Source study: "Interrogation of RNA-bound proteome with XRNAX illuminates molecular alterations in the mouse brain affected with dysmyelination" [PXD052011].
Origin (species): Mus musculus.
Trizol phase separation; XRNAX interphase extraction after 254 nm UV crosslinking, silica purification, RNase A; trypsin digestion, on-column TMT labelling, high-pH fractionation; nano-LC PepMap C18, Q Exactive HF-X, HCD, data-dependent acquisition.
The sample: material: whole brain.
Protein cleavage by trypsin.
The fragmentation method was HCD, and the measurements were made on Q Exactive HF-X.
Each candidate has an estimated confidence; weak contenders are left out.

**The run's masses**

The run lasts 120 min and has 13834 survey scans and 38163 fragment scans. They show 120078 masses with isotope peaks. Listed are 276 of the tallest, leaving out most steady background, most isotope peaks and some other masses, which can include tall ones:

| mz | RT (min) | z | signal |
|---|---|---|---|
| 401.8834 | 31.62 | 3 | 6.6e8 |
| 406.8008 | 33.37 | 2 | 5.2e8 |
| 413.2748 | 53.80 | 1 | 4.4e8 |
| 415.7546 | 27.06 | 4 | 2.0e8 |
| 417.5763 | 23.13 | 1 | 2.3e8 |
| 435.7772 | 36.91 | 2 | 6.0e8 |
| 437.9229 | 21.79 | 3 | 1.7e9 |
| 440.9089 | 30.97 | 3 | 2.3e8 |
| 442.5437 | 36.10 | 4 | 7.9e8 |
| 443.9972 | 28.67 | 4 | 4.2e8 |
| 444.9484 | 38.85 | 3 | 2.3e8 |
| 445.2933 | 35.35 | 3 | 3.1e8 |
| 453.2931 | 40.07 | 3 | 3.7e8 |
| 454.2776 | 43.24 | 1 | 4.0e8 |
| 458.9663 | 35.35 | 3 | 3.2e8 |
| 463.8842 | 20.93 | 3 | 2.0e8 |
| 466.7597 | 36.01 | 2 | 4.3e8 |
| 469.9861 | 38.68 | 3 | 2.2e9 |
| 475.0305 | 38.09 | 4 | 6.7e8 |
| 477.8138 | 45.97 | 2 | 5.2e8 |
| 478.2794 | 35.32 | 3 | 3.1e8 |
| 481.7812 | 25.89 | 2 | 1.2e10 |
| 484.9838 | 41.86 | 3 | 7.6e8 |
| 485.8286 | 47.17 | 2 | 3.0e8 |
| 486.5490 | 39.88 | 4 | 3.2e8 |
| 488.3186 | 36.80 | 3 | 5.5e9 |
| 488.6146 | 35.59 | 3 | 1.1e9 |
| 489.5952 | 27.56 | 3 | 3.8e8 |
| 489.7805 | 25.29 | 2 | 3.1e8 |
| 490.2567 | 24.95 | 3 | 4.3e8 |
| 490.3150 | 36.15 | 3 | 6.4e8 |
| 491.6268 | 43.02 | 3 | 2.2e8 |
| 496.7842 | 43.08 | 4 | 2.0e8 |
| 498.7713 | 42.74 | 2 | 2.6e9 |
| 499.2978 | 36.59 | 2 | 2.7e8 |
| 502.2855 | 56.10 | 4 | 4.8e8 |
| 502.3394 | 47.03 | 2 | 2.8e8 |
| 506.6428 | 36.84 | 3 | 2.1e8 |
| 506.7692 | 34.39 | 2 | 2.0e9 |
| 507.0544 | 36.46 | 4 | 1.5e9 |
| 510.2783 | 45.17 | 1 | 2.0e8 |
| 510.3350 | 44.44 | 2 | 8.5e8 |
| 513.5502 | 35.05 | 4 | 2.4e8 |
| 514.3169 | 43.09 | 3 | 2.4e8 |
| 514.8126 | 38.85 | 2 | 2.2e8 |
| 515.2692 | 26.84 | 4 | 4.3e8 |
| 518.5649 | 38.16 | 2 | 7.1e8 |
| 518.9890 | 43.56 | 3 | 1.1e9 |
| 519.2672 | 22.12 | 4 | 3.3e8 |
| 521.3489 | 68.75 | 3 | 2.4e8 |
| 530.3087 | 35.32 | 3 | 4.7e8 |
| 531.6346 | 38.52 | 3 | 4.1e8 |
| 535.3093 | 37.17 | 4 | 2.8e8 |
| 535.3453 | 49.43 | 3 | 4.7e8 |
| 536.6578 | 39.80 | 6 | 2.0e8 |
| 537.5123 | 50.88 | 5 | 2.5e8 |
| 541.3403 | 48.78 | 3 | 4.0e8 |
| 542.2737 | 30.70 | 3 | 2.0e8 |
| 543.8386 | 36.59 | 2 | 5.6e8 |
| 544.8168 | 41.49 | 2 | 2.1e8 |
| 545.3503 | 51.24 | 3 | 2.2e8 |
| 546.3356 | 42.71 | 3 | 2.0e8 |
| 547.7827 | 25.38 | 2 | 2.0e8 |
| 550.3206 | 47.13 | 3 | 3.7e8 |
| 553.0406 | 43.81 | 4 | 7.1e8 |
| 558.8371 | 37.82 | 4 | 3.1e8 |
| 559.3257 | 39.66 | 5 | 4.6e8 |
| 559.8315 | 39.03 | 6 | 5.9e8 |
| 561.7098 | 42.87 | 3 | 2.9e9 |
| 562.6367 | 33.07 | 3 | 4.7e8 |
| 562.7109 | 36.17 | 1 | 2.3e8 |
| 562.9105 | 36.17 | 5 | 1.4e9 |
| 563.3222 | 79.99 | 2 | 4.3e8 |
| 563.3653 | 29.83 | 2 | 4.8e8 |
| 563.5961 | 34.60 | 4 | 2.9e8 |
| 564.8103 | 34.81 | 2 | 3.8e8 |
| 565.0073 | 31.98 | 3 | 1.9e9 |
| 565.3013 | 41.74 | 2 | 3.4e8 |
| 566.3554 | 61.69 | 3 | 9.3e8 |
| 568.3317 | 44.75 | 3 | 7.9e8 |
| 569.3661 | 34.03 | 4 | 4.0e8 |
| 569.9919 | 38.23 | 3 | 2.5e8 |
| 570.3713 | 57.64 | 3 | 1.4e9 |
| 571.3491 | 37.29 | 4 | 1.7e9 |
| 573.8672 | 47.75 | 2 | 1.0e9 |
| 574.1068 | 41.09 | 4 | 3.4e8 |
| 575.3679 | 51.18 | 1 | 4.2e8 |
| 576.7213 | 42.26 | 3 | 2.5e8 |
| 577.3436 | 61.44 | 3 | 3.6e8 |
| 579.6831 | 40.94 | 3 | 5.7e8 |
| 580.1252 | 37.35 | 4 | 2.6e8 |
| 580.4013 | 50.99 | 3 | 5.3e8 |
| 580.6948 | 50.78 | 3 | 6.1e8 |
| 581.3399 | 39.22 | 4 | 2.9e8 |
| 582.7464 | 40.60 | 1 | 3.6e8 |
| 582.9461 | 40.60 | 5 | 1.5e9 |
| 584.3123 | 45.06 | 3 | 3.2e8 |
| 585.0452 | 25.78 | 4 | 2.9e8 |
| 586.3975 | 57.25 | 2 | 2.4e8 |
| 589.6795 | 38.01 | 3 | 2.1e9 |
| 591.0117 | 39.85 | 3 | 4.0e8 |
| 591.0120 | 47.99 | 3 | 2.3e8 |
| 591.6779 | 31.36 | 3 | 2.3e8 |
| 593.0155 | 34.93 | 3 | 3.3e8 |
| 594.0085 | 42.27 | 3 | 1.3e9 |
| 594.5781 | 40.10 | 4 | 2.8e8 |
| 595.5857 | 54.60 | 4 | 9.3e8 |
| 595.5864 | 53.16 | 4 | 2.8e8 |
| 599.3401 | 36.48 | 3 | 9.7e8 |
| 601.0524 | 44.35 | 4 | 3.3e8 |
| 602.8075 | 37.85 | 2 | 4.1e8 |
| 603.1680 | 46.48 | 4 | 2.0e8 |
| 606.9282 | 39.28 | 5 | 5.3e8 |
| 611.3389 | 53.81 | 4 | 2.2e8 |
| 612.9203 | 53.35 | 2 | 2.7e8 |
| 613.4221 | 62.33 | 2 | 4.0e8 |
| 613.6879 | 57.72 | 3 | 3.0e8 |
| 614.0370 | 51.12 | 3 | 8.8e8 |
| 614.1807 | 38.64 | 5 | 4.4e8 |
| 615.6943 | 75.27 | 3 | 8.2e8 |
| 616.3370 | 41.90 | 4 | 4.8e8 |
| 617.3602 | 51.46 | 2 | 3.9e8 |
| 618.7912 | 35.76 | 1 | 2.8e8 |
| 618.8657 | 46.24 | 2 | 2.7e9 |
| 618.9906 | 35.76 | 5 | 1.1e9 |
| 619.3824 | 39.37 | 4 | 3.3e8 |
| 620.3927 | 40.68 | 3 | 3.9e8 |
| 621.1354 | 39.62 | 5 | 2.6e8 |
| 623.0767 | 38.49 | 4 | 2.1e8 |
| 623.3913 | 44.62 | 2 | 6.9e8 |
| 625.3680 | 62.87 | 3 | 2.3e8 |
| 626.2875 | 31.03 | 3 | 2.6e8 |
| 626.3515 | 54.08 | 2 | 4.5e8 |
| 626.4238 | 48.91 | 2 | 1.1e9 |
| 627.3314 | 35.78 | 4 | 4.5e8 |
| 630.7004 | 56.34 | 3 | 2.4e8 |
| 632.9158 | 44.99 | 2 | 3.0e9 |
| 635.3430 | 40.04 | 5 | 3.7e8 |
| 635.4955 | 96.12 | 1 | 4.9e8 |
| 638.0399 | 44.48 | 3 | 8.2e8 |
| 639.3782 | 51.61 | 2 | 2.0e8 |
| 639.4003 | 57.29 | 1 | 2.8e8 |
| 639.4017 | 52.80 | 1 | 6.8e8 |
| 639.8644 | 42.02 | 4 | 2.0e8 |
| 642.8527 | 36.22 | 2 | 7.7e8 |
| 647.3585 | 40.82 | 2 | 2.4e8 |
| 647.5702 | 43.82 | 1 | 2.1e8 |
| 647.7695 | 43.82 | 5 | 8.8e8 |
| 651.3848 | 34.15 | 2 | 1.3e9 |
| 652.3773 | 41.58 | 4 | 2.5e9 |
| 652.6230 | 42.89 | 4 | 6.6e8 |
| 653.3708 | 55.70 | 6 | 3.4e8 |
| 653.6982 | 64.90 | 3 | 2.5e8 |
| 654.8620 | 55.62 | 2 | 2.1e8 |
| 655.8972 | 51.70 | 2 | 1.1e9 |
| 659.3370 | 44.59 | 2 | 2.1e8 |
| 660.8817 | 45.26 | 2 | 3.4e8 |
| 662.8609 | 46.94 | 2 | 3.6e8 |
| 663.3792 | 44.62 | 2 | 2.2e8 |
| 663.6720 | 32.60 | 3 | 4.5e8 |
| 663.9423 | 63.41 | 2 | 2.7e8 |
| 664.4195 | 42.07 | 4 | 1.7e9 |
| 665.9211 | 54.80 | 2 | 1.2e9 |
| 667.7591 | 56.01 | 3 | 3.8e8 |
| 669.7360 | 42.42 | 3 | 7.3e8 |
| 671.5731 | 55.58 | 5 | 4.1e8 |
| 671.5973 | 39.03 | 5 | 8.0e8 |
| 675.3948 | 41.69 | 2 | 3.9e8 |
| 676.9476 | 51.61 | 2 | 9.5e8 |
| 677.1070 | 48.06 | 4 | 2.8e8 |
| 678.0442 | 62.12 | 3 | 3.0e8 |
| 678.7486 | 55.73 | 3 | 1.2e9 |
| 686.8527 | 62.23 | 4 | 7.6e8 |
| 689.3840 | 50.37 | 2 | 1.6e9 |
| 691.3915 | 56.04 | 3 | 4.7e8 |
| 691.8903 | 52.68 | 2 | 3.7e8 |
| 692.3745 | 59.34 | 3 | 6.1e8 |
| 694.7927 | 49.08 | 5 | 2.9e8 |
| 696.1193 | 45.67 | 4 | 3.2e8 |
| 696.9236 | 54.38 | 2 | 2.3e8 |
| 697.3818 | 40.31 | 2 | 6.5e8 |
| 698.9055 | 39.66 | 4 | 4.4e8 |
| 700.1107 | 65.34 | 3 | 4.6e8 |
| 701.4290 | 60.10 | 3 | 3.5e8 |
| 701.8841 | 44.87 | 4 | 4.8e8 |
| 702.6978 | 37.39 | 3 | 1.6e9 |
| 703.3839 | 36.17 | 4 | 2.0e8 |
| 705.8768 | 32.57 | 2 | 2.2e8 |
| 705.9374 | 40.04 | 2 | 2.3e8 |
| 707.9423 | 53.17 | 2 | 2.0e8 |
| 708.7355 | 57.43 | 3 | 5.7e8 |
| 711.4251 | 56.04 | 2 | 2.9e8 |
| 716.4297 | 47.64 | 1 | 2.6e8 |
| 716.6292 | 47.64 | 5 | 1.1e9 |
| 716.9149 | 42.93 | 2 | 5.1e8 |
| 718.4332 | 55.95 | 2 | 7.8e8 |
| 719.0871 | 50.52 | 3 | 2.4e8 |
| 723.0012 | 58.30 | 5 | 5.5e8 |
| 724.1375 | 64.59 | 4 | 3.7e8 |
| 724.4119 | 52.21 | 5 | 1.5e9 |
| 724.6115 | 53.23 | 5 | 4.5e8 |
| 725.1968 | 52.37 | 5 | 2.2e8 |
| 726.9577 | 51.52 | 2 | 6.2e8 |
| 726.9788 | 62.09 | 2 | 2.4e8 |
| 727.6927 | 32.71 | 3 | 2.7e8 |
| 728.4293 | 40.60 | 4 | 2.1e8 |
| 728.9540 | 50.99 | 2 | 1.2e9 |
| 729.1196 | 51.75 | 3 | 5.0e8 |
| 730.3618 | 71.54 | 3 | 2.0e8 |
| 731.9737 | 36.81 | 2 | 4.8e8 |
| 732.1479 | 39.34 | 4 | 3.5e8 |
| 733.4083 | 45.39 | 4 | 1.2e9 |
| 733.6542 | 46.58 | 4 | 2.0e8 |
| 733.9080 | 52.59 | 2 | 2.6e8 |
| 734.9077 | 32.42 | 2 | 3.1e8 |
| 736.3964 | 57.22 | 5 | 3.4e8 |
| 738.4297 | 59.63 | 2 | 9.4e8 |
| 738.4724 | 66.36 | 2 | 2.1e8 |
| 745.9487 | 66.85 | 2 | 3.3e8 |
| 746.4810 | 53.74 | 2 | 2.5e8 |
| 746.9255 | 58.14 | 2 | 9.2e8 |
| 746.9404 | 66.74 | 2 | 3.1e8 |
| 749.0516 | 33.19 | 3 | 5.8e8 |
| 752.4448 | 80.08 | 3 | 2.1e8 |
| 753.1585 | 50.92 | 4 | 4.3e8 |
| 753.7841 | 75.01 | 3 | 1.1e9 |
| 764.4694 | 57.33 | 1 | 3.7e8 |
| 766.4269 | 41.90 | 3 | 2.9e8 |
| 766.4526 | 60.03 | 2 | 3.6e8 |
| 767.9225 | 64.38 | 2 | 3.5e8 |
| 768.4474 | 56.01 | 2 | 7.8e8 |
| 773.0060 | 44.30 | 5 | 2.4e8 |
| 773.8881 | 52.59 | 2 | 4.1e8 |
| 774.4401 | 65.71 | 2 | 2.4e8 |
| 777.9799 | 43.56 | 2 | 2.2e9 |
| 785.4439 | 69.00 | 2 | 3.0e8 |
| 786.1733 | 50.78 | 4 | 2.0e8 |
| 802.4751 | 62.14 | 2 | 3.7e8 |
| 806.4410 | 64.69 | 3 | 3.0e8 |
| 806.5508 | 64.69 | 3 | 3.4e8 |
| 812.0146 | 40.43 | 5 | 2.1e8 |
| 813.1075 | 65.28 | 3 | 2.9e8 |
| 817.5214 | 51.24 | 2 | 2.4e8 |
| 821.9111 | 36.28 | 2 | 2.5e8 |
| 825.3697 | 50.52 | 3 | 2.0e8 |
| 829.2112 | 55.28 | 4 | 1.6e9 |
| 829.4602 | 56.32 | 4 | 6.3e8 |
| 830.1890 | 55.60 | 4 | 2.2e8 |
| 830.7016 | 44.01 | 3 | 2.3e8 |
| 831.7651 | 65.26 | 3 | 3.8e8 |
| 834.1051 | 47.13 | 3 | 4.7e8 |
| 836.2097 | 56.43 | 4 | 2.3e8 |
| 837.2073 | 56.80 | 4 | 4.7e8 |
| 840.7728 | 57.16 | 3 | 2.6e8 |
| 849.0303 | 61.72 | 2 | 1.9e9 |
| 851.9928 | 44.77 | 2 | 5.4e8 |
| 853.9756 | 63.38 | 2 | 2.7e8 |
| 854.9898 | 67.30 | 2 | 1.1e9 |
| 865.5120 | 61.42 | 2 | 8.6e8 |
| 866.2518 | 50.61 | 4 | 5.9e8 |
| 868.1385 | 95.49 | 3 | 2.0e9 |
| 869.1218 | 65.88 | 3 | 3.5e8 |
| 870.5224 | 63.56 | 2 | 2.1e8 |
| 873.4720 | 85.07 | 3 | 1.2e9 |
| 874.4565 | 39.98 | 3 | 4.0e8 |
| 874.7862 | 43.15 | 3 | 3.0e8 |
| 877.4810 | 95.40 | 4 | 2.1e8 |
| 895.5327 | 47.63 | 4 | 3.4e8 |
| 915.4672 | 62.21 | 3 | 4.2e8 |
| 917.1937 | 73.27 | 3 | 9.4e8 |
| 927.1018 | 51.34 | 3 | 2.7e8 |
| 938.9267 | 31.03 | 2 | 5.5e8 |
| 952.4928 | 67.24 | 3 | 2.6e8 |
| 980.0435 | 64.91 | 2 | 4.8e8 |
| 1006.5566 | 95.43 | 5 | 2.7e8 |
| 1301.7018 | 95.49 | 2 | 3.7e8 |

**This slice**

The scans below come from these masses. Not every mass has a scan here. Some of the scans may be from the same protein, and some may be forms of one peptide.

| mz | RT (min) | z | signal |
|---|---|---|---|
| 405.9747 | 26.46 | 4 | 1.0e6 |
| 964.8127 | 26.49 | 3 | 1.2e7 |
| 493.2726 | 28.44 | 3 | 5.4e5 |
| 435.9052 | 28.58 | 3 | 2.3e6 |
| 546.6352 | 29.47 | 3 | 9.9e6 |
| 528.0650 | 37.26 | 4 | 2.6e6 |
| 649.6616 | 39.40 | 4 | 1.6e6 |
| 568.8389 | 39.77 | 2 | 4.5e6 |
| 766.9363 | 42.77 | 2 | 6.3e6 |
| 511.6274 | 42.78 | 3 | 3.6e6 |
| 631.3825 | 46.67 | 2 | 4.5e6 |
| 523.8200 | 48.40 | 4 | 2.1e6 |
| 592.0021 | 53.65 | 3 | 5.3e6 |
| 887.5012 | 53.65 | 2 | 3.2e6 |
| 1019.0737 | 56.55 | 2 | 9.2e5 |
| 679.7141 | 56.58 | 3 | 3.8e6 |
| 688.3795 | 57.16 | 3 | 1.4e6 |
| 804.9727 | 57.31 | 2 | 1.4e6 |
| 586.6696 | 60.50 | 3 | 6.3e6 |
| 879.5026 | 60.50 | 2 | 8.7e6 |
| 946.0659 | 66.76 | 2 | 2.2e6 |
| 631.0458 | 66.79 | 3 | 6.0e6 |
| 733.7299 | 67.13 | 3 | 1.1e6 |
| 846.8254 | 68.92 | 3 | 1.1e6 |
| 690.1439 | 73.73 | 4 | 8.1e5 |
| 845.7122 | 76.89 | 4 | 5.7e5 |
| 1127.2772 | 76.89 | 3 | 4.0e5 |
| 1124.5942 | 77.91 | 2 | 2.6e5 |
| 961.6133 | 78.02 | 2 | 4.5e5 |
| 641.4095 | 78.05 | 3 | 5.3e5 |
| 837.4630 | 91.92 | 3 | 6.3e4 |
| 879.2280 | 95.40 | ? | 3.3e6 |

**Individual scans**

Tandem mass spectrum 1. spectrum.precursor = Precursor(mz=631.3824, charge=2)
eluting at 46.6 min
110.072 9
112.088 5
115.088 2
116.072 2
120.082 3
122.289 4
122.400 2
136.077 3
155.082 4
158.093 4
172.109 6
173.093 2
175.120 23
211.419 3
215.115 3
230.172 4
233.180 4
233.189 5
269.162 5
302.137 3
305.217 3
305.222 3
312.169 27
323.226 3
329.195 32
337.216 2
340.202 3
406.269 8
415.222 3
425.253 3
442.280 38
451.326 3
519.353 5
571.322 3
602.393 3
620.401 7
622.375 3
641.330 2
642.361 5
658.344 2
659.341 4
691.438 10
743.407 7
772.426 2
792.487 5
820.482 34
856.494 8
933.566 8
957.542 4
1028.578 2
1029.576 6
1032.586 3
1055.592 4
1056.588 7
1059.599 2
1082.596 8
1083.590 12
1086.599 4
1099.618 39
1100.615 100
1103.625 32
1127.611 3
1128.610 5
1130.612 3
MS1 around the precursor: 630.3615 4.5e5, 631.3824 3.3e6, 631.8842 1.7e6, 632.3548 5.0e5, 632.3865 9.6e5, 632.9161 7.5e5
Peptide: [TMTpro]-TITAEIPGR
Est. probability: 0.99
From: Protein ARK2N (Ark2n, Q8BH50)
Peak labels:
175.12 y1
329.20 y3
442.28 y4
571.32 y5
642.36 y6
743.41 y7
856.49 y8
406.27 b1
519.35 b2
620.40 b3
691.44 b4
820.48 b5
933.57 b6
158.09 y1-NH3
215.12 y2-NH3
312.17 y3-NH3
425.25 y4-NH3
602.39 b3-H2O
792.49 a5
622.38 prec-H2O++
155.08 int PG
173.09 int TA
302.14 int TAE
415.22 int ITAE
112.09 Imm-R-NH3
305.22 intact tag

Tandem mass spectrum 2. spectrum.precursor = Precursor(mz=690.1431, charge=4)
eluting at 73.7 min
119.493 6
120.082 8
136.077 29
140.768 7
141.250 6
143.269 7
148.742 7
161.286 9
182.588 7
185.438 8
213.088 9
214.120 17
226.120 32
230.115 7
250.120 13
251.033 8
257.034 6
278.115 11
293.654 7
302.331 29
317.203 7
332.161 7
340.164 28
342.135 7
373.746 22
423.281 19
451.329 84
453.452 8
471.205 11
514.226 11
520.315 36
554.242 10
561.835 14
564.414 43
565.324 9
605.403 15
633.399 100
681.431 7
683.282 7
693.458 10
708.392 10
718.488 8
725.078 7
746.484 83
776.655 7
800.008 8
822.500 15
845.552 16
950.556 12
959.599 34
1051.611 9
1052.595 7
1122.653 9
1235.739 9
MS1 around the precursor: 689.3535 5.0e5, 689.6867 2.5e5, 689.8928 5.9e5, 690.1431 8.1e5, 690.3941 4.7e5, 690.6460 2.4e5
Peptide: [TMTpro]-TNLIVNYLPQNMTQEELK[TMTpro] at M+1
Est. probability: 0.95
From: ELAV-like protein 2 (Elavl2, Q60899)
Peak labels:
451.33 y1
564.41 y2
693.46 y3
822.50 y4
950.56 y5
1051.61 y6
520.32 b2
633.40 b3
746.48 b4
845.55 b5
959.60 b6
1122.65 b7
1235.74 b8
605.40 a3
718.49 a4
214.12 int VN
226.12 int PQ
230.12 int TQ
250.12 int NY-CO
278.12 int NY
136.08 Imm-Y

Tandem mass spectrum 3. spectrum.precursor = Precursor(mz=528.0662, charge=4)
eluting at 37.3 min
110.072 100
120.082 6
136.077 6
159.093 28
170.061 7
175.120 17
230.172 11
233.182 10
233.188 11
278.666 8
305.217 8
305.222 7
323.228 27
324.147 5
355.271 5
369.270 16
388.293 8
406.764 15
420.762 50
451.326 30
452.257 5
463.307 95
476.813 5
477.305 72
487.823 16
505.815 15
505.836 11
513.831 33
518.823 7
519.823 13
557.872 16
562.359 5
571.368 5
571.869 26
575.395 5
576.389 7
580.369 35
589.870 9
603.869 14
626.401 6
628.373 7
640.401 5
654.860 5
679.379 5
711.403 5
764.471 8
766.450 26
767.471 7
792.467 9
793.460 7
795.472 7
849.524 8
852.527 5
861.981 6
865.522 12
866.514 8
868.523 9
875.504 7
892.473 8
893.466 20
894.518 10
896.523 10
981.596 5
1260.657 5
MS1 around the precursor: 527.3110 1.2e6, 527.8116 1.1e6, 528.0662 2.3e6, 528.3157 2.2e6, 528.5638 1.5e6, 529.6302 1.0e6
Peptide: [TMTpro]-K[TMTpro]PM[Oxidation]GPAHWEK[TMTpro]
Est. probability: 0.99
From: Protein FAM98A (Fam98a, Q3TJZ6)
Peak labels:
451.33 y1
580.37 y2
766.45 y3
452.26 y4++
369.27 b1++
519.82 b4++
603.87 b6++
562.36 y2-H2O
110.07 Imm-H
159.09 Imm-W
305.22 intact tag

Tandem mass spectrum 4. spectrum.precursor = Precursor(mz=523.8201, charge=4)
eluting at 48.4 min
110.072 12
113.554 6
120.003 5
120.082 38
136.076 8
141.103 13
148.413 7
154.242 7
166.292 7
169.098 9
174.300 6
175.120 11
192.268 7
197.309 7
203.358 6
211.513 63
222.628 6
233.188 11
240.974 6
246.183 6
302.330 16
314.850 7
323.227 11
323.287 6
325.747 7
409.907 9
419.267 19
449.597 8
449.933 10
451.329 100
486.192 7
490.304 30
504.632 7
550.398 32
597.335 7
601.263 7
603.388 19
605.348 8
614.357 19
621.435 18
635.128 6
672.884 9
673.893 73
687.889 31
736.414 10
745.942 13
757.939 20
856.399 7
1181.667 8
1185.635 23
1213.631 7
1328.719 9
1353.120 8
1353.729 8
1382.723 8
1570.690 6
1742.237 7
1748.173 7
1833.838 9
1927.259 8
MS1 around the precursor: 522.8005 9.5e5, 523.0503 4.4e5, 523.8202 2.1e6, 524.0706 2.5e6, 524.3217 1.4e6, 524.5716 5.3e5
Peptide: [TMTpro]-NALFHRPSFPAVK[TMTpro]
Est. probability: 0.99
From: MKI67 FHA domain-interacting nucleolar phosphoprotein (Nifk, Q91VE6)
Peak labels:
451.33 y1
550.40 y2
621.44 y3
419.27 b1
490.30 b2
603.39 b3
614.36 b8++
409.91 b8+++
687.89 b9++
736.41 b10++
605.35 b8-H2O++
110.07 Imm-H
120.08 Imm-F

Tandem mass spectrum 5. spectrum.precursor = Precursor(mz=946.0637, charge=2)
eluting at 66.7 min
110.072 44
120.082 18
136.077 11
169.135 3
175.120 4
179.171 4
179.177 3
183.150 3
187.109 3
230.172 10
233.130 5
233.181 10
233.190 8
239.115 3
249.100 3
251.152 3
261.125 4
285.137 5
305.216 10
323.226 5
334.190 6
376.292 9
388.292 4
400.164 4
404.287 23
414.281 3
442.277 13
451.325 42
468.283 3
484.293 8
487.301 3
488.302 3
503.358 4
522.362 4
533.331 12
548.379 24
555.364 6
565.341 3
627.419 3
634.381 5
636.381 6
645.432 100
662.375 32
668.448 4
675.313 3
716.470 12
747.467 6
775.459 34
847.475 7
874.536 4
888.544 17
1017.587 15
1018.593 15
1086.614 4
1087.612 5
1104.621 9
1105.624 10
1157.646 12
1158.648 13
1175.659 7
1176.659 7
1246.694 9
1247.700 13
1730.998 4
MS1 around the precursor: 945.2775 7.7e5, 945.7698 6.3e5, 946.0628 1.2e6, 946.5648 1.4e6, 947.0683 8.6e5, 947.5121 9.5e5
Peptide: [TMTpro]-VEELIESAAPPK[TMTpro]
Est. probability: 0.99
From: Protein ARK2N (Ark2n, Q8BH50)
Peak labels:
451.33 y1
548.38 y2
645.43 y3
716.47 y4
874.54 y6
404.29 b1
533.33 b2
662.38 b3
775.46 b4
888.54 b5
1017.59 b6
1104.62 b7
1175.66 b8
1246.69 b9
627.42 y3-H2O
1086.61 b7-H2O
1157.65 b8-H2O
376.29 a1
634.38 a3
747.47 a4
305.22 intact tag
1018.59 b6 M+1
1087.61 b7-H2O M+1
1105.62 b7 M+1
1158.65 b8-H2O M+1
1176.66 b8 M+1
1247.70 b9 M+1

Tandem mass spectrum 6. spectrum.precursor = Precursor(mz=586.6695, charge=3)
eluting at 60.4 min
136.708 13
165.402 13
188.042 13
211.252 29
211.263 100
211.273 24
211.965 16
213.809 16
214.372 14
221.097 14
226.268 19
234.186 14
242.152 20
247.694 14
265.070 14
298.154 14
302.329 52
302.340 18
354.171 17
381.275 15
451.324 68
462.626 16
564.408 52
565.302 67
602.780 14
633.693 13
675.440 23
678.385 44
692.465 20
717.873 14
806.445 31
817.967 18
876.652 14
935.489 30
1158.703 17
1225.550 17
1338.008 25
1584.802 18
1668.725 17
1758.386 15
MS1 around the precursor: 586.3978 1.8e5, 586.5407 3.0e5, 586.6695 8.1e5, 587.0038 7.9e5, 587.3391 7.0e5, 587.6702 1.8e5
Peptide: [TMTpro]-MELQEMQLK[TMTpro]
Est. probability: 0.99
From: Tropomyosin beta chain (Tpm2, P58774)
Peak labels:
451.32 y1
564.41 y2
692.47 y3
565.30 b2
678.39 b3
806.45 b4
935.49 b5
675.44 y3-NH3

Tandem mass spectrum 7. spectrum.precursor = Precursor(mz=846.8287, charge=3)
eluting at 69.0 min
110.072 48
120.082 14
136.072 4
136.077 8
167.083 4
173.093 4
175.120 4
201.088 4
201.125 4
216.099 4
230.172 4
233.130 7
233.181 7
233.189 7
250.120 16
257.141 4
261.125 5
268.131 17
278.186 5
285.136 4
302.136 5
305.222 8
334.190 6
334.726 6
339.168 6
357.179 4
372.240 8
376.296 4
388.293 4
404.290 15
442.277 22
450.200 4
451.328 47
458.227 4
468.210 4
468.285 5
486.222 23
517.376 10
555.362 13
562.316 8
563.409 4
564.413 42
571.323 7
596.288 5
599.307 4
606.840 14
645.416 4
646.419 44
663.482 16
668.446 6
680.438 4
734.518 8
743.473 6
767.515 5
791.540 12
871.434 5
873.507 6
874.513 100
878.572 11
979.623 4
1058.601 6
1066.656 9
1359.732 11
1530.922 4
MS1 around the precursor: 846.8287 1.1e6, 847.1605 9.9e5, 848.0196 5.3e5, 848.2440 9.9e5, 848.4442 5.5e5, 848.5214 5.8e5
Peptide: [TMTpro]-VLEPMPSTAEISTSGAVLK[TMTpro]
Est. probability: 0.99
From: Contactin-1 (Cntn1, P12960)
Peak labels:
451.33 y1
564.41 y2
663.48 y3
734.52 y4
791.54 y5
878.57 y6
979.62 y7
1066.66 y8
404.29 b1
517.38 b2
646.42 b3
743.47 b4
874.51 b5
1058.60 b7
1359.73 b10
376.30 a1
173.09 int TA
201.09 int AE
201.13 int IS
216.10 int SGA
302.14 int TAE
357.18 int PSTA
486.22 int PSTAE
599.31 int PSTAEI

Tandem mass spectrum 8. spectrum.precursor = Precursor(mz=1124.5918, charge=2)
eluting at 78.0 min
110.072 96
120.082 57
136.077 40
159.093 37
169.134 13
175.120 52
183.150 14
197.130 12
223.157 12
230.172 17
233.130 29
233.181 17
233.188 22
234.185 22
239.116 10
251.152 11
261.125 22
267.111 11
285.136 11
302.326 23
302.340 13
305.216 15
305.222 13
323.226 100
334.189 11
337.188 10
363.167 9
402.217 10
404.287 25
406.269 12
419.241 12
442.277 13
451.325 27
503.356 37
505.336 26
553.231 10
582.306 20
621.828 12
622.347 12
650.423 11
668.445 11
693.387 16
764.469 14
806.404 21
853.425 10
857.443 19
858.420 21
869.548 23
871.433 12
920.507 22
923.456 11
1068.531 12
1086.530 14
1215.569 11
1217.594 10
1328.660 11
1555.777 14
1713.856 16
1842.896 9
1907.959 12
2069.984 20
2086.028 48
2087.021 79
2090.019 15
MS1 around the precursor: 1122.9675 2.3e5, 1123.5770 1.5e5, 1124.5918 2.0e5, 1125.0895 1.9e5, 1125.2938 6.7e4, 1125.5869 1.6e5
Peptide: [TMTpro]-TESALNIEVEFEYPFR
Est. probability: 0.99
From: Synaptophysin (Syp, Q62277)
Peak labels:
175.12 y1
419.24 y3
582.31 y4
858.42 y6
1086.53 y8
1215.57 y9
1328.66 y10
1555.78 y12
1713.86 y14
857.44 y14++
1842.90 y15
406.27 b1
622.35 b3
693.39 b4
920.51 b6
402.22 y3-NH3
1068.53 y8-H2O
120.08 Imm-F
136.08 Imm-Y
305.22 intact tag

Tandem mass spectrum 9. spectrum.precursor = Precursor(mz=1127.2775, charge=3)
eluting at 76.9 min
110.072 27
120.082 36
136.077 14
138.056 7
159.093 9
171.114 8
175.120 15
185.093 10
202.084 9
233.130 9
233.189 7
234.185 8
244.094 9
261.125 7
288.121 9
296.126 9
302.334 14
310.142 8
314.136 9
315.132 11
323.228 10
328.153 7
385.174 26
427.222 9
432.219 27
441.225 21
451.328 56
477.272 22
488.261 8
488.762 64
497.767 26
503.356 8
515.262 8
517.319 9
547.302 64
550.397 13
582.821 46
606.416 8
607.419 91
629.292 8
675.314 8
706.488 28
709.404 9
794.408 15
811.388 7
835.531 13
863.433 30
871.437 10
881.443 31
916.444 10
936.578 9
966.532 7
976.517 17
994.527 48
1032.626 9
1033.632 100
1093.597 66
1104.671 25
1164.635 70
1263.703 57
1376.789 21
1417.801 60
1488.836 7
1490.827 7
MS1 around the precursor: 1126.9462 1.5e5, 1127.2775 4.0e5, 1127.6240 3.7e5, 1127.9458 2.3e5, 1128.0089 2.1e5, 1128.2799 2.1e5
Peptide: [TMTpro]-GDGPYSLVAVINSAQDAPSEAPTEVGVK[TMTpro]
Est. probability: 0.99
From: Contactin-1 (Cntn1, P12960)
Peak labels:
451.33 y1
550.40 y2
607.42 y3
706.49 y4
835.53 y5
936.58 y6
1033.63 y7
517.32 y7++
1104.67 y8
1417.80 y11
709.40 y11++
1488.84 y12
477.27 b2
794.41 b5
881.44 b6
994.53 b7
1093.60 b8
1164.64 b9
1263.70 b10
1376.79 b11
1490.83 b12
863.43 b6-H2O
976.52 b7-H2O
966.53 a7
171.11 int VA
185.09 int PS
202.08 int NS
233.13 int PY-CO
244.09 int QD
261.13 int PY
288.12 int SEA
296.13 int PSE-H2O
310.14 int PTE-H2O
314.14 int PSE
315.13 int AQD
328.15 int PTE
385.17 int APSE
427.22 int PTEV
136.08 Imm-Y

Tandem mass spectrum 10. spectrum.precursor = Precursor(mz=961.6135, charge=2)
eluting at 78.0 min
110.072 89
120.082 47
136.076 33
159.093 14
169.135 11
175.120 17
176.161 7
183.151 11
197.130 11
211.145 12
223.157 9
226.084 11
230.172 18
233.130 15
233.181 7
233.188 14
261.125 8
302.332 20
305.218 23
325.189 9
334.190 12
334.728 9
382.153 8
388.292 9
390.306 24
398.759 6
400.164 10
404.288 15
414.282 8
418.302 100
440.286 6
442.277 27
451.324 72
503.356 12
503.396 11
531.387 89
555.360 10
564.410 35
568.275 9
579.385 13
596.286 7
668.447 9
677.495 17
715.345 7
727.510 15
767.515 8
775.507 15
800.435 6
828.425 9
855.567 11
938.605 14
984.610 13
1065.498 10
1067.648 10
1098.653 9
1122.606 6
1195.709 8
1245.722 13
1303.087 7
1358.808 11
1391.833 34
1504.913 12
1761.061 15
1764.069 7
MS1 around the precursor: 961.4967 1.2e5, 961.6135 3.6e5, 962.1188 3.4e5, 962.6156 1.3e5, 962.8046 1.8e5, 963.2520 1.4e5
Peptide: [TMTpro]-LLPVQENFLLK[TMTpro]
Est. probability: 0.99
From: Calbindin (Calb1, P12658) (or a close relative)
Peak labels:
451.32 y1
564.41 y2
677.50 y3
938.61 y5
1067.65 y6
1195.71 y7
1391.83 y9
1504.91 y10
418.30 b1
531.39 b2
727.51 b4
855.57 b5
984.61 b6
1098.65 b7
1245.72 b8
1358.81 b9
390.31 a1
503.40 a2
169.14 int PV-CO
183.15 int LP-CO
197.13 int PV
211.15 int LP
325.19 int PVQ
568.28 int PVQEN
715.35 int PVQENF
120.08 Imm-F
305.22 intact tag

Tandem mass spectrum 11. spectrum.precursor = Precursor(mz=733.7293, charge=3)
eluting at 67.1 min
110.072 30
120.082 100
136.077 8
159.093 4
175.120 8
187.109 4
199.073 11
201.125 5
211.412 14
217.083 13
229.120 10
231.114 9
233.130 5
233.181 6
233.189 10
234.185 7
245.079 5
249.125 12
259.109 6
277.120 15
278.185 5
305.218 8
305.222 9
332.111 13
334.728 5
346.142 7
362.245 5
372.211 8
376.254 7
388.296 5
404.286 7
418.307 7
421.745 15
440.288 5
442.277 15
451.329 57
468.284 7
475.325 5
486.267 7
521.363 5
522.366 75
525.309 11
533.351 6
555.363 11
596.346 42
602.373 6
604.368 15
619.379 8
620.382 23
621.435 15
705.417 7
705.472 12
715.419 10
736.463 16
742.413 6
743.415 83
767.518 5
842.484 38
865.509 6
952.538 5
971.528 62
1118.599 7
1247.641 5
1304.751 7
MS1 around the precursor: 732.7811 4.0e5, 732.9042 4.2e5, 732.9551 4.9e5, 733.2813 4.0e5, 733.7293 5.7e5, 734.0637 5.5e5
Peptide: [TMTpro]-GYAFVEFESEDVAK[TMTpro]
Est. probability: 0.99
From: MKI67 FHA domain-interacting nucleolar phosphoprotein (Nifk, Q91VE6)
Peak labels:
451.33 y1
522.37 y2
621.44 y3
736.46 y4
865.51 y5
952.54 y6
362.25 b1
525.31 b2
596.35 b3
743.42 b4
842.48 b5
971.53 b6
1118.60 b7
1247.64 b8
715.42 a4
199.07 int ES-H2O
201.13 int VE-CO
217.08 int ES
229.12 int VE
245.08 int ED
249.13 int EF-CO
259.11 int EF-H2O
277.12 int EF
332.11 int SED
120.08 Imm-F
136.08 Imm-Y
305.22 intact tag

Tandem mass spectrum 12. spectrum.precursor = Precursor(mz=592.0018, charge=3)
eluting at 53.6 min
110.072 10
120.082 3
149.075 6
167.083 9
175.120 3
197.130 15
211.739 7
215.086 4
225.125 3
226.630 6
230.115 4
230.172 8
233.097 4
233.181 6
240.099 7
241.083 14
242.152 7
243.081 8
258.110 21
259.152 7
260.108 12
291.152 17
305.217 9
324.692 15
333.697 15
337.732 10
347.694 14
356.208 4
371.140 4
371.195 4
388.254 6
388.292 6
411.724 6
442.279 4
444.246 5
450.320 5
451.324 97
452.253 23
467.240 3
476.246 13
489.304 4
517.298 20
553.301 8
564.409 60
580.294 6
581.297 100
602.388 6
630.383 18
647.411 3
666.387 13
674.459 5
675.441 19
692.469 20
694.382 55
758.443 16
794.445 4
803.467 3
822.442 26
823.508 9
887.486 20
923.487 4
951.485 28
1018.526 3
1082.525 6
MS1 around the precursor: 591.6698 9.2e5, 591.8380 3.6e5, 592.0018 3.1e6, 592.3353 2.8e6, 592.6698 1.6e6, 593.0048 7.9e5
Against scan 6, the neutral mass is about 16.00 Da heavier. Recurring here: scan 6's y1, y2 and y3. Shifted by that mass: that scan's b2 to 581.30, b3 to 694.38, b4 to 822.44, b5 to 951.49.
Peptide: [TMTpro]-M[Oxidation]ELQEMQLK[TMTpro]
Est. probability: 0.99
From: Tropomyosin beta chain (Tpm2, P58774)
Peak labels:
451.32 y1
564.41 y2
692.47 y3
823.51 y4
452.25 b1
581.30 b2
694.38 b3
822.44 b4
951.49 b5
1082.53 b6
674.46 y3-H2O
675.44 y3-NH3
517.30 b2-CH4SO
630.38 b3-CH4SO
758.44 b4-CH4SO
887.49 b5-CH4SO
1018.53 b6-CH4SO
553.30 a2
666.39 a3
794.45 a4
923.49 a5
230.12 int QE-CO
240.10 int QE-H2O
242.15 int LQ
258.11 int QE
260.11 int MQ
371.20 int ELQ
305.22 intact tag

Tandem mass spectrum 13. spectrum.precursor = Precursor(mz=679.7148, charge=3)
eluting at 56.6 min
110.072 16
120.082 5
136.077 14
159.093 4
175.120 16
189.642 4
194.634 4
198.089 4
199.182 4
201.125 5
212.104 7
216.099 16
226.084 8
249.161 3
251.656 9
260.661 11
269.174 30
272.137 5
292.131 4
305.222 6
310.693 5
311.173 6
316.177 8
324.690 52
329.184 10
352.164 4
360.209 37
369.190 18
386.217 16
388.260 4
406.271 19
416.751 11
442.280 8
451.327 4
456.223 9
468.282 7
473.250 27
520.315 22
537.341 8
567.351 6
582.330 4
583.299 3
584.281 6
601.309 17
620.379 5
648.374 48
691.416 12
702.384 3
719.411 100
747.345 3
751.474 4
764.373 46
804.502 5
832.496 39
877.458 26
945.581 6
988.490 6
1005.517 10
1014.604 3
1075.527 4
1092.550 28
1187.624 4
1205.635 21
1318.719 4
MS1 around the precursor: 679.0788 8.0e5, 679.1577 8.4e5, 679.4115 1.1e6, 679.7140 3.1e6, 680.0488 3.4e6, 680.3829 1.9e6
Peptide: [TMTpro]-TNQAILSQLYQSPNR
Est. probability: 0.99
From: ELAV-like protein 2 (Elavl2, Q60899)
Peak labels:
175.12 y1
386.22 y3
473.25 y4
601.31 y5
764.37 y6
877.46 y7
1005.52 y8
1092.55 y9
1205.64 y10
1318.72 y11
648.37 b3
719.41 b4
832.50 b5
945.58 b6
272.14 y2-NH3
369.19 y3-NH3
456.22 y4-NH3
583.30 y5-H2O
584.28 y5-NH3
747.35 y6-NH3
988.49 y8-NH3
1075.53 y9-NH3
1187.62 y10-H2O
702.38 b4-NH3
1014.60 b7-H2O
620.38 a3
198.09 int SQ-H2O
201.13 int LS
212.10 int PN
216.10 int SQ
292.13 int YQ
311.17 int LSQ-H2O
329.18 int LSQ
136.08 Imm-Y

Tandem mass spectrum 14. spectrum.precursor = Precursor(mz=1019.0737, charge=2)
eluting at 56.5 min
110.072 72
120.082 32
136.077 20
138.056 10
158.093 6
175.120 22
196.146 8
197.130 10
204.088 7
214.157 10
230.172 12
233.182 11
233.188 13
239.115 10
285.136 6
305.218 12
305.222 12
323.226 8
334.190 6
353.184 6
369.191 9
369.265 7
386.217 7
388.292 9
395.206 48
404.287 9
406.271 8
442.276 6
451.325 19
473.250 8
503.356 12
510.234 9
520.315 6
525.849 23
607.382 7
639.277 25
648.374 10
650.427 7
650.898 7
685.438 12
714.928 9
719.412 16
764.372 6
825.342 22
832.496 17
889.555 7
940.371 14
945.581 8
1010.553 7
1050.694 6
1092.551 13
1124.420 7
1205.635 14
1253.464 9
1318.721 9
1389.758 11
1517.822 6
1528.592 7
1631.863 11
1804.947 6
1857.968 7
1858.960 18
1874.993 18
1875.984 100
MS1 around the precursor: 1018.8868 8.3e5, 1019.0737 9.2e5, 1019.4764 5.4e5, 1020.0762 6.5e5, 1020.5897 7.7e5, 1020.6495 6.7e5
The same neutral mass as scan 13, at another charge and at about the same time. The peaks in common include that scan's b6, y1, y3, y4, y6, y9, y10 and y11.
Peptide: [TMTpro]-TNQAILSQLYQSPNR
Est. probability: 0.99
From: ELAV-like protein 2 (Elavl2, Q60899)
Peak labels:
175.12 y1
386.22 y3
473.25 y4
764.37 y6
1092.55 y9
1205.64 y10
1318.72 y11
1389.76 y12
1517.82 y13
1631.86 y14
406.27 b1
520.32 b2
648.37 b3
719.41 b4
832.50 b5
945.58 b6
158.09 y1-NH3
369.19 y3-NH3
1010.55 prec-NH3++
136.08 Imm-Y
305.22 intact tag

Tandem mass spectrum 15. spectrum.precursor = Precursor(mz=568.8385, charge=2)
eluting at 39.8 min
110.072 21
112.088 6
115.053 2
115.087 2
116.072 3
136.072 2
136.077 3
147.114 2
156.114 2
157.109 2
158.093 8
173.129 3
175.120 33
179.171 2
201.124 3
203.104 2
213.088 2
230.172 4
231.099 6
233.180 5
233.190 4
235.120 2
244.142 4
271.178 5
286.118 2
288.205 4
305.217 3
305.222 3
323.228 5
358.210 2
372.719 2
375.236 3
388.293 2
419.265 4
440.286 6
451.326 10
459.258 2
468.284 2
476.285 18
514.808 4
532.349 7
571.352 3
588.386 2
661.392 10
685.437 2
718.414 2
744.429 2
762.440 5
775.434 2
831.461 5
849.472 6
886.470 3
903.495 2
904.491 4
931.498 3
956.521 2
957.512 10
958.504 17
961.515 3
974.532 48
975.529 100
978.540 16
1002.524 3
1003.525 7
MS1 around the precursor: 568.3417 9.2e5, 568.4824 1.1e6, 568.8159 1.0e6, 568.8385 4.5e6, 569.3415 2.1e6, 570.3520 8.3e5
Peptide: [TMTpro]-GGLETSLR
Est. probability: 0.99
From: Transforming growth factor beta activator LRRC32 (Lrrc32, G3XA59) (or a close relative)
Peak labels:
175.12 y1
288.21 y2
375.24 y3
476.29 y4
718.41 y6
775.43 y7
419.27 b2
532.35 b3
661.39 b4
762.44 b5
849.47 b6
157.11 y1-H2O
158.09 y1-NH3
271.18 y2-NH3
358.21 y3-NH3
459.26 y4-NH3
744.43 b5-H2O
831.46 b6-H2O
112.09 Imm-R-NH3
305.22 intact tag

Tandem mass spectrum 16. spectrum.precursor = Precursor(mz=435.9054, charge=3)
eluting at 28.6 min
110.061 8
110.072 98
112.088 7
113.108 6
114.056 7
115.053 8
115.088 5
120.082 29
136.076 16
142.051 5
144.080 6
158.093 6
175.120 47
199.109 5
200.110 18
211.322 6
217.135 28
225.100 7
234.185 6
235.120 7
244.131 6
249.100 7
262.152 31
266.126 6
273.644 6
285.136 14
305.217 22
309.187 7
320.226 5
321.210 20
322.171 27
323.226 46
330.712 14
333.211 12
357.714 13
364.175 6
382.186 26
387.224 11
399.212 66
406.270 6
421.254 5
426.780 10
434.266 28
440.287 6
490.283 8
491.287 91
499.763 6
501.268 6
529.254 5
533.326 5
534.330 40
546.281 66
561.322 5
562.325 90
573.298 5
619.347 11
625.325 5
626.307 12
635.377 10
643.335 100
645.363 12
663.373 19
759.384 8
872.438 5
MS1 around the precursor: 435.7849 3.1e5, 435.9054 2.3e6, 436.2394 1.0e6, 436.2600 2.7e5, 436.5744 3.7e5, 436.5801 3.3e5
Peptide: [TMTpro]-EGATPFHSR
Est. probability: 0.99
From: Sodium- and chloride-dependent taurine transporter (Slc6a6, O35316)
Peak labels:
175.12 y1
262.15 y2
399.21 y3
200.11 y3++
546.28 y4
273.64 y4++
643.34 y5
322.17 y5++
872.44 y8
562.33 b3
663.37 b4
158.09 y1-NH3
382.19 y3-NH3
529.25 y4-NH3
625.33 y5-H2O
626.31 y5-NH3
534.33 a3
199.11 int TP
225.10 int HS
285.14 int FH
110.07 Imm-H
112.09 Imm-R-NH3
120.08 Imm-F
305.22 intact tag

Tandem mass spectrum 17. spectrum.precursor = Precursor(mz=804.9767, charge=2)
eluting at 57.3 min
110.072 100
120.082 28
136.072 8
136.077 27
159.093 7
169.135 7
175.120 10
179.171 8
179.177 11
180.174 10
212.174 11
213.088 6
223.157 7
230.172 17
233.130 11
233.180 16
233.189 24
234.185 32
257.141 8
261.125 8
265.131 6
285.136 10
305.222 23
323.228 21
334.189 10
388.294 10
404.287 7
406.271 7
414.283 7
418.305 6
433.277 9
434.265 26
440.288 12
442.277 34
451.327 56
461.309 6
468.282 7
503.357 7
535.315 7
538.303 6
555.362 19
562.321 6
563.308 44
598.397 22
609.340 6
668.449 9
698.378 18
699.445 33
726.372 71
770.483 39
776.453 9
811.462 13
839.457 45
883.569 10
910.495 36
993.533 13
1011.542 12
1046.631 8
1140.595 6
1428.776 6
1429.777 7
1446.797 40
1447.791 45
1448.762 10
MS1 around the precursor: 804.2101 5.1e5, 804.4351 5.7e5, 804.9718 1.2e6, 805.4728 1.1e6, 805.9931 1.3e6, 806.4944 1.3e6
Peptide: [TMTpro]-EEYIATFK[TMTpro]
Est. probability: 0.90
From: Neurexin-1 (Nrxn1, Q9CS84)
Peak labels:
451.33 y1
598.40 y2
699.45 y3
770.48 y4
883.57 y5
1046.63 y6
434.27 b1
563.31 b2
726.37 b3
839.46 b4
910.50 b5
1011.54 b6
433.28 y5-H2O++
993.53 b6-H2O
1140.60 b7-H2O
406.27 a1
535.32 a2
698.38 a3
811.46 a4
120.08 Imm-F
136.08 Imm-Y

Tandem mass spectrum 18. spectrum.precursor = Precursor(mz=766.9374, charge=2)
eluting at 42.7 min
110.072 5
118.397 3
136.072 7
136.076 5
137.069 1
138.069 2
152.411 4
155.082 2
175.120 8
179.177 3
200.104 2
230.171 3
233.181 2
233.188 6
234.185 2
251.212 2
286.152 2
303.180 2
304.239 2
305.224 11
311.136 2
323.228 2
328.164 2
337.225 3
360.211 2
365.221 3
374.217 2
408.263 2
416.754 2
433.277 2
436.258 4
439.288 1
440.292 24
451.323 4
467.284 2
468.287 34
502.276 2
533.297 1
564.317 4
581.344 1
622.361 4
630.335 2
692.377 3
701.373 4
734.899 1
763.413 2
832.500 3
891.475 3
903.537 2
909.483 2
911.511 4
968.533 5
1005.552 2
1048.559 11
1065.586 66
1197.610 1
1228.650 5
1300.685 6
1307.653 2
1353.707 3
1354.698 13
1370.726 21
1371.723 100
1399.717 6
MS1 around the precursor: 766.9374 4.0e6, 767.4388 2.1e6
Peptide: [TMTpro]-YPGPLAQQAQR
Est. probability: 0.99
From: ELAV-like protein 2 (Elavl2, Q60899)
Peak labels:
175.12 y1
303.18 y2
374.22 y3
502.28 y4
630.34 y5
701.37 y6
911.51 y8
968.53 y9
1065.59 y10
533.30 y10++
622.36 b3
832.50 b5
903.54 b6
286.15 y2-NH3
1048.56 y10-NH3
155.08 int PG
200.10 int AQ
328.16 int AQQ
365.22 int PGPL
436.26 int PGPLA
564.32 int PGPLAQ
136.08 Imm-Y

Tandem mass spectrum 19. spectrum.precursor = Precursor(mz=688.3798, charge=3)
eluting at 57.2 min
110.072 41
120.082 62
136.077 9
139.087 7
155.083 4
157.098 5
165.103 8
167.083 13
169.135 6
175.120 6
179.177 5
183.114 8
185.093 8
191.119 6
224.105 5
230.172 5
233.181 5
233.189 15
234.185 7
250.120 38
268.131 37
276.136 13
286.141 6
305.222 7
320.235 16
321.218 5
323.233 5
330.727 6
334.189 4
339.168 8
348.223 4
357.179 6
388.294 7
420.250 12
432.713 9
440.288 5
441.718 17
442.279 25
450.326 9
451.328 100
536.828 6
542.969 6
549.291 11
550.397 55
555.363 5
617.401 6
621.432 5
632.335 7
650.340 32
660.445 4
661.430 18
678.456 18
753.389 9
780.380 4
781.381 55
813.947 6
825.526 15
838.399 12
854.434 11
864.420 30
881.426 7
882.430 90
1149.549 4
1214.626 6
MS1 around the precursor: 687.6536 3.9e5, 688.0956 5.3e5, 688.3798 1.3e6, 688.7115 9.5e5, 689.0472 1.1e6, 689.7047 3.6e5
Peptide: [TMTpro]-DETMTPSTAFQVK[TMTpro]
Est. probability: 0.99
From: Contactin-1 (Cntn1, P12960)
Peak labels:
451.33 y1
550.40 y2
678.46 y3
825.53 y4
420.25 b1
549.29 b2
650.34 b3
781.38 b4
882.43 b5
660.45 y3-H2O
661.43 y3-NH3
632.34 b3-H2O
864.42 b5-H2O
1149.55 b8-H2O
753.39 a4
854.43 a5
157.10 int PS-CO
167.08 int PS-H2O
185.09 int PS
268.13 int TPS-H2O
276.14 int FQ
286.14 int TPS
357.18 int PSTA
120.08 Imm-F

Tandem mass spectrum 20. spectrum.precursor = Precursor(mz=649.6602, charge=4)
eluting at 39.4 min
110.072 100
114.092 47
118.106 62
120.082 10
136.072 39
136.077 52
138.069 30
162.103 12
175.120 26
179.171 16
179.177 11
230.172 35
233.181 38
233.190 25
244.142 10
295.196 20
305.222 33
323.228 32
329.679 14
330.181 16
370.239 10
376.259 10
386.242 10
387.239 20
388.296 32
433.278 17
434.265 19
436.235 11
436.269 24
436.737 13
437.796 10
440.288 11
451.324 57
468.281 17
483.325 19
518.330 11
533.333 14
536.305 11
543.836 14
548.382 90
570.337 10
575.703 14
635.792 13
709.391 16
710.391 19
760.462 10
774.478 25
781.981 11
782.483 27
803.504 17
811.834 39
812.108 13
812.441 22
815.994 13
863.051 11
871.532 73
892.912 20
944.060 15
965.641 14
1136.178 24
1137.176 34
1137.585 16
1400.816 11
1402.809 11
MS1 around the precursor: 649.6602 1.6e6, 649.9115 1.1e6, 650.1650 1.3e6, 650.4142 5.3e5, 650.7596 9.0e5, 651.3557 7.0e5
Peptide: [TMTpro]-EVK[TMTpro]PETK[TMTpro]PPEPK[TMTpro]
Est. probability: 0.99
From: Gamma-aminobutyric acid receptor subunit alpha-1 (Gabra1, P62812)
Peak labels:
451.32 y1
548.38 y2
774.48 y4
871.53 y5
436.27 y5++
815.99 y9++
434.27 b1
533.33 b2
965.64 b3
483.33 b3++
863.05 b7++
575.70 b7+++
760.46 int K[TMTpro]PET

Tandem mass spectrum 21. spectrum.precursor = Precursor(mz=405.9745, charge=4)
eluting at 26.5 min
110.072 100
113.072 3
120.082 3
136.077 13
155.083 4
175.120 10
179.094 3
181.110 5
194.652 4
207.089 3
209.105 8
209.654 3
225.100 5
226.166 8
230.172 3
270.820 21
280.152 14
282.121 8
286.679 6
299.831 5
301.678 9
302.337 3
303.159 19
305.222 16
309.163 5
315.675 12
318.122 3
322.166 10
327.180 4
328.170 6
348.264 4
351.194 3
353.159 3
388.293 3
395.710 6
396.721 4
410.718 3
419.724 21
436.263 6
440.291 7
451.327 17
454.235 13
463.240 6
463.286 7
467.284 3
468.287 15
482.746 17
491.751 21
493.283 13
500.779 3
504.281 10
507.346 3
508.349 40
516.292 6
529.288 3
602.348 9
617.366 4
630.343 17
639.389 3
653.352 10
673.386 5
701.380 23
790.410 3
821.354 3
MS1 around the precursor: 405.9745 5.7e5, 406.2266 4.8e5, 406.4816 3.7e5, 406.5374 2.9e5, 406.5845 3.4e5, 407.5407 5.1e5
Peptide: [TMTpro]-MGHAHSGMGK[TMTpro]
Est. probability: 0.99
From: Synapsin-1 (Syn1, O88935)
Peak labels:
451.33 y1
226.17 y1++
508.35 y2
639.39 y3
436.26 b1
493.28 b2
630.34 b3
315.68 b3++
701.38 b4
351.19 b4++
419.72 b5++
280.15 b5+++
463.24 b6++
309.16 b6+++
491.75 b7++
328.17 b7+++
410.72 b5-H2O++
454.24 b6-H2O++
482.75 b7-H2O++
602.35 a3
673.39 a4
181.11 int HA-CO
207.09 int HS-H2O
209.11 int HA
225.10 int HS
282.12 int HSG
353.16 int AHSG
110.07 Imm-H

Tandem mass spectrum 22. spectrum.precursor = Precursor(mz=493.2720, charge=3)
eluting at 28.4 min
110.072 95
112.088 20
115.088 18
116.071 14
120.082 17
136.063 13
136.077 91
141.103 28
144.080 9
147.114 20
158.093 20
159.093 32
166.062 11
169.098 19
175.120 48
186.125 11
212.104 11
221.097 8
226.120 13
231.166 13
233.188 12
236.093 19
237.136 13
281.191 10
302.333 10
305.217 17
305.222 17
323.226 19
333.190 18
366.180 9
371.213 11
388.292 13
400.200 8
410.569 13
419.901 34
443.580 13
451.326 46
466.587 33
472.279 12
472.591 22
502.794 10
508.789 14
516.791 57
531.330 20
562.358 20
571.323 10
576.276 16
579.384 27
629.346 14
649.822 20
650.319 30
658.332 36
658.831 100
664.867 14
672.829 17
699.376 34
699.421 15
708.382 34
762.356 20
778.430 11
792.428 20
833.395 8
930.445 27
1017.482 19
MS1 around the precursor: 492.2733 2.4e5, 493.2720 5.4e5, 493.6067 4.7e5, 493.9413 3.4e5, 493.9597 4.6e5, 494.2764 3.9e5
Peptide: [TMTpro]-RSPAWNETGR
Est. probability: 0.99
From: Trinucleotide repeat-containing gene 6B protein (Tnrc6b, Q8BKI2)
Peak labels:
175.12 y1
333.19 y3
576.28 y5
762.36 y6
833.40 y7
930.45 y8
1017.48 y9
231.17 b1++
508.79 b6++
158.09 y1-NH3
699.42 b4-NH3
112.09 Imm-R-NH3
159.09 Imm-W
305.22 intact tag

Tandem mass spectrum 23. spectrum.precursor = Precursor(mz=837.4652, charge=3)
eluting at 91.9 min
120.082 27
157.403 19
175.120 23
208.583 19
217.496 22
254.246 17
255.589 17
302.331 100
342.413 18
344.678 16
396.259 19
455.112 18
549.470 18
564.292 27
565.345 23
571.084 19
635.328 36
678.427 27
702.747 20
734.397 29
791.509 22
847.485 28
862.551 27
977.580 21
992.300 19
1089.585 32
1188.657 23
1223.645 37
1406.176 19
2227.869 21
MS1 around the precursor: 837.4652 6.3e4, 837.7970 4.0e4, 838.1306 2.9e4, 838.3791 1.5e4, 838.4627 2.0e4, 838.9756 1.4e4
Peptide: [TMTpro]-M[Oxidation]LLLADMDVVNQLVAGGQFR
Est. probability: 0.99
From: Synaptophysin (Syp, Q62277)
Peak labels:
175.12 y1
564.29 y5
635.33 y6
734.40 y7
847.49 y8
1089.59 y10
1188.66 y11
565.35 b2
678.43 b3
791.51 b4
862.55 b5
977.58 b6
1223.65 b8
120.08 Imm-F

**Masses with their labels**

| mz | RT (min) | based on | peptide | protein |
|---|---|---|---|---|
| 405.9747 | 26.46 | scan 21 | [TMTpro]-MGHAHSGMGK[TMTpro] | Syn1 |
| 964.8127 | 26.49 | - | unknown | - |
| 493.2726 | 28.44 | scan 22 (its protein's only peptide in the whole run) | [TMTpro]-RSPAWNETGR | Tnrc6b (rests on one peptide) |
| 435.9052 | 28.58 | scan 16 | [TMTpro]-EGATPFHSR | Slc6a6 |
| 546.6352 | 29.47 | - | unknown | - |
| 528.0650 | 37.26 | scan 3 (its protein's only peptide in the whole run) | [TMTpro]-K[TMTpro]PM[Oxidation]GPAHWEK[TMTpro] | Fam98a (rests on one peptide) |
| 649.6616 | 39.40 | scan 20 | [TMTpro]-EVK[TMTpro]PETK[TMTpro]PPEPK[TMTpro] | Gabra1 |
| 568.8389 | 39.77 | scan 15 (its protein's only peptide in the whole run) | [TMTpro]-GGLETSLR | Lrrc32 (or a close relative) (rests on one peptide) |
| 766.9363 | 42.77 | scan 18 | [TMTpro]-YPGPLAQQAQR | Elavl2 |
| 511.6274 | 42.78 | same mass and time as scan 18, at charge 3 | [TMTpro]-YPGPLAQQAQR | Elavl2 |
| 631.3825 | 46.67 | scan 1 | [TMTpro]-TITAEIPGR | Ark2n |
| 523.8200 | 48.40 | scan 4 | [TMTpro]-NALFHRPSFPAVK[TMTpro] | Nifk |
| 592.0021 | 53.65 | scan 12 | [TMTpro]-M[Oxidation]ELQEMQLK[TMTpro] | Tpm2 |
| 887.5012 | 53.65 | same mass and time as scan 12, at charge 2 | [TMTpro]-M[Oxidation]ELQEMQLK[TMTpro] | Tpm2 |
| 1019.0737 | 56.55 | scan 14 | [TMTpro]-TNQAILSQLYQSPNR | Elavl2 |
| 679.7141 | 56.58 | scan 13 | [TMTpro]-TNQAILSQLYQSPNR | Elavl2 |
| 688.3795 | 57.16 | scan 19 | [TMTpro]-DETMTPSTAFQVK[TMTpro] | Cntn1 |
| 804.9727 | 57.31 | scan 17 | [TMTpro]-EEYIATFK[TMTpro] | Nrxn1 |
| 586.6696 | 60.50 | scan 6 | [TMTpro]-MELQEMQLK[TMTpro] | Tpm2 |
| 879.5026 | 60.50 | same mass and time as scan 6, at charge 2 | [TMTpro]-MELQEMQLK[TMTpro] | Tpm2 |
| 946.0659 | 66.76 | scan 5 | [TMTpro]-VEELIESAAPPK[TMTpro] | Ark2n |
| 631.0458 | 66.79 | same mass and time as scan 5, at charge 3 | [TMTpro]-VEELIESAAPPK[TMTpro] | Ark2n |
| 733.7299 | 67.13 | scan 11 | [TMTpro]-GYAFVEFESEDVAK[TMTpro] | Nifk |
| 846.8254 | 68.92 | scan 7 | [TMTpro]-VLEPMPSTAEISTSGAVLK[TMTpro] | Cntn1 |
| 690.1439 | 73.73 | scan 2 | [TMTpro]-TNLIVNYLPQNMTQEELK[TMTpro] at M+1 | Elavl2 |
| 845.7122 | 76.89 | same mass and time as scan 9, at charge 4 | [TMTpro]-GDGPYSLVAVINSAQDAPSEAPTEVGVK[TMTpro] | Cntn1 |
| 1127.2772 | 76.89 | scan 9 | [TMTpro]-GDGPYSLVAVINSAQDAPSEAPTEVGVK[TMTpro] | Cntn1 |
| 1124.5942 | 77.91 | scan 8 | [TMTpro]-TESALNIEVEFEYPFR | Syp |
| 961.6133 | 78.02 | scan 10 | [TMTpro]-LLPVQENFLLK[TMTpro] | Calb1 (or a close relative) |
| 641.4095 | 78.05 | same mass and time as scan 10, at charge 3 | [TMTpro]-LLPVQENFLLK[TMTpro] | Calb1 (or a close relative) |
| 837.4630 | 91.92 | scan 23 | [TMTpro]-M[Oxidation]LLLADMDVVNQLVAGGQFR | Syp |
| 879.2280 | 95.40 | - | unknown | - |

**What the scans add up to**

- Scans 1 and 5: 2 peptides of Protein ARK2N (Ark2n, Q8BH50). These scans cover residues 10-21 and 232-240 of its 245 residues.
- Scans 2, 13, 14 and 18: 3 peptides of ELAV-like protein 2 (Elavl2, Q60899). These scans cover residues 39-56, 210-224 and 226-236 of its 360 residues.
- Scans 4 and 11: 2 peptides of MKI67 FHA domain-interacting nucleolar phosphoprotein (Nifk, Q91VE6). These scans cover residues 89-102 and 137-149 of its 317 residues.
- Scans 7, 9 and 19: 3 peptides of Contactin-1 (Cntn1, P12960). These scans cover residues 278-296, 773-785 and 793-820 of its 1020 residues.
- Scans 8 and 23: 2 peptides of Synaptophysin (Syp, Q62277). These scans cover residues 1-20 and 61-76 of its 314 residues.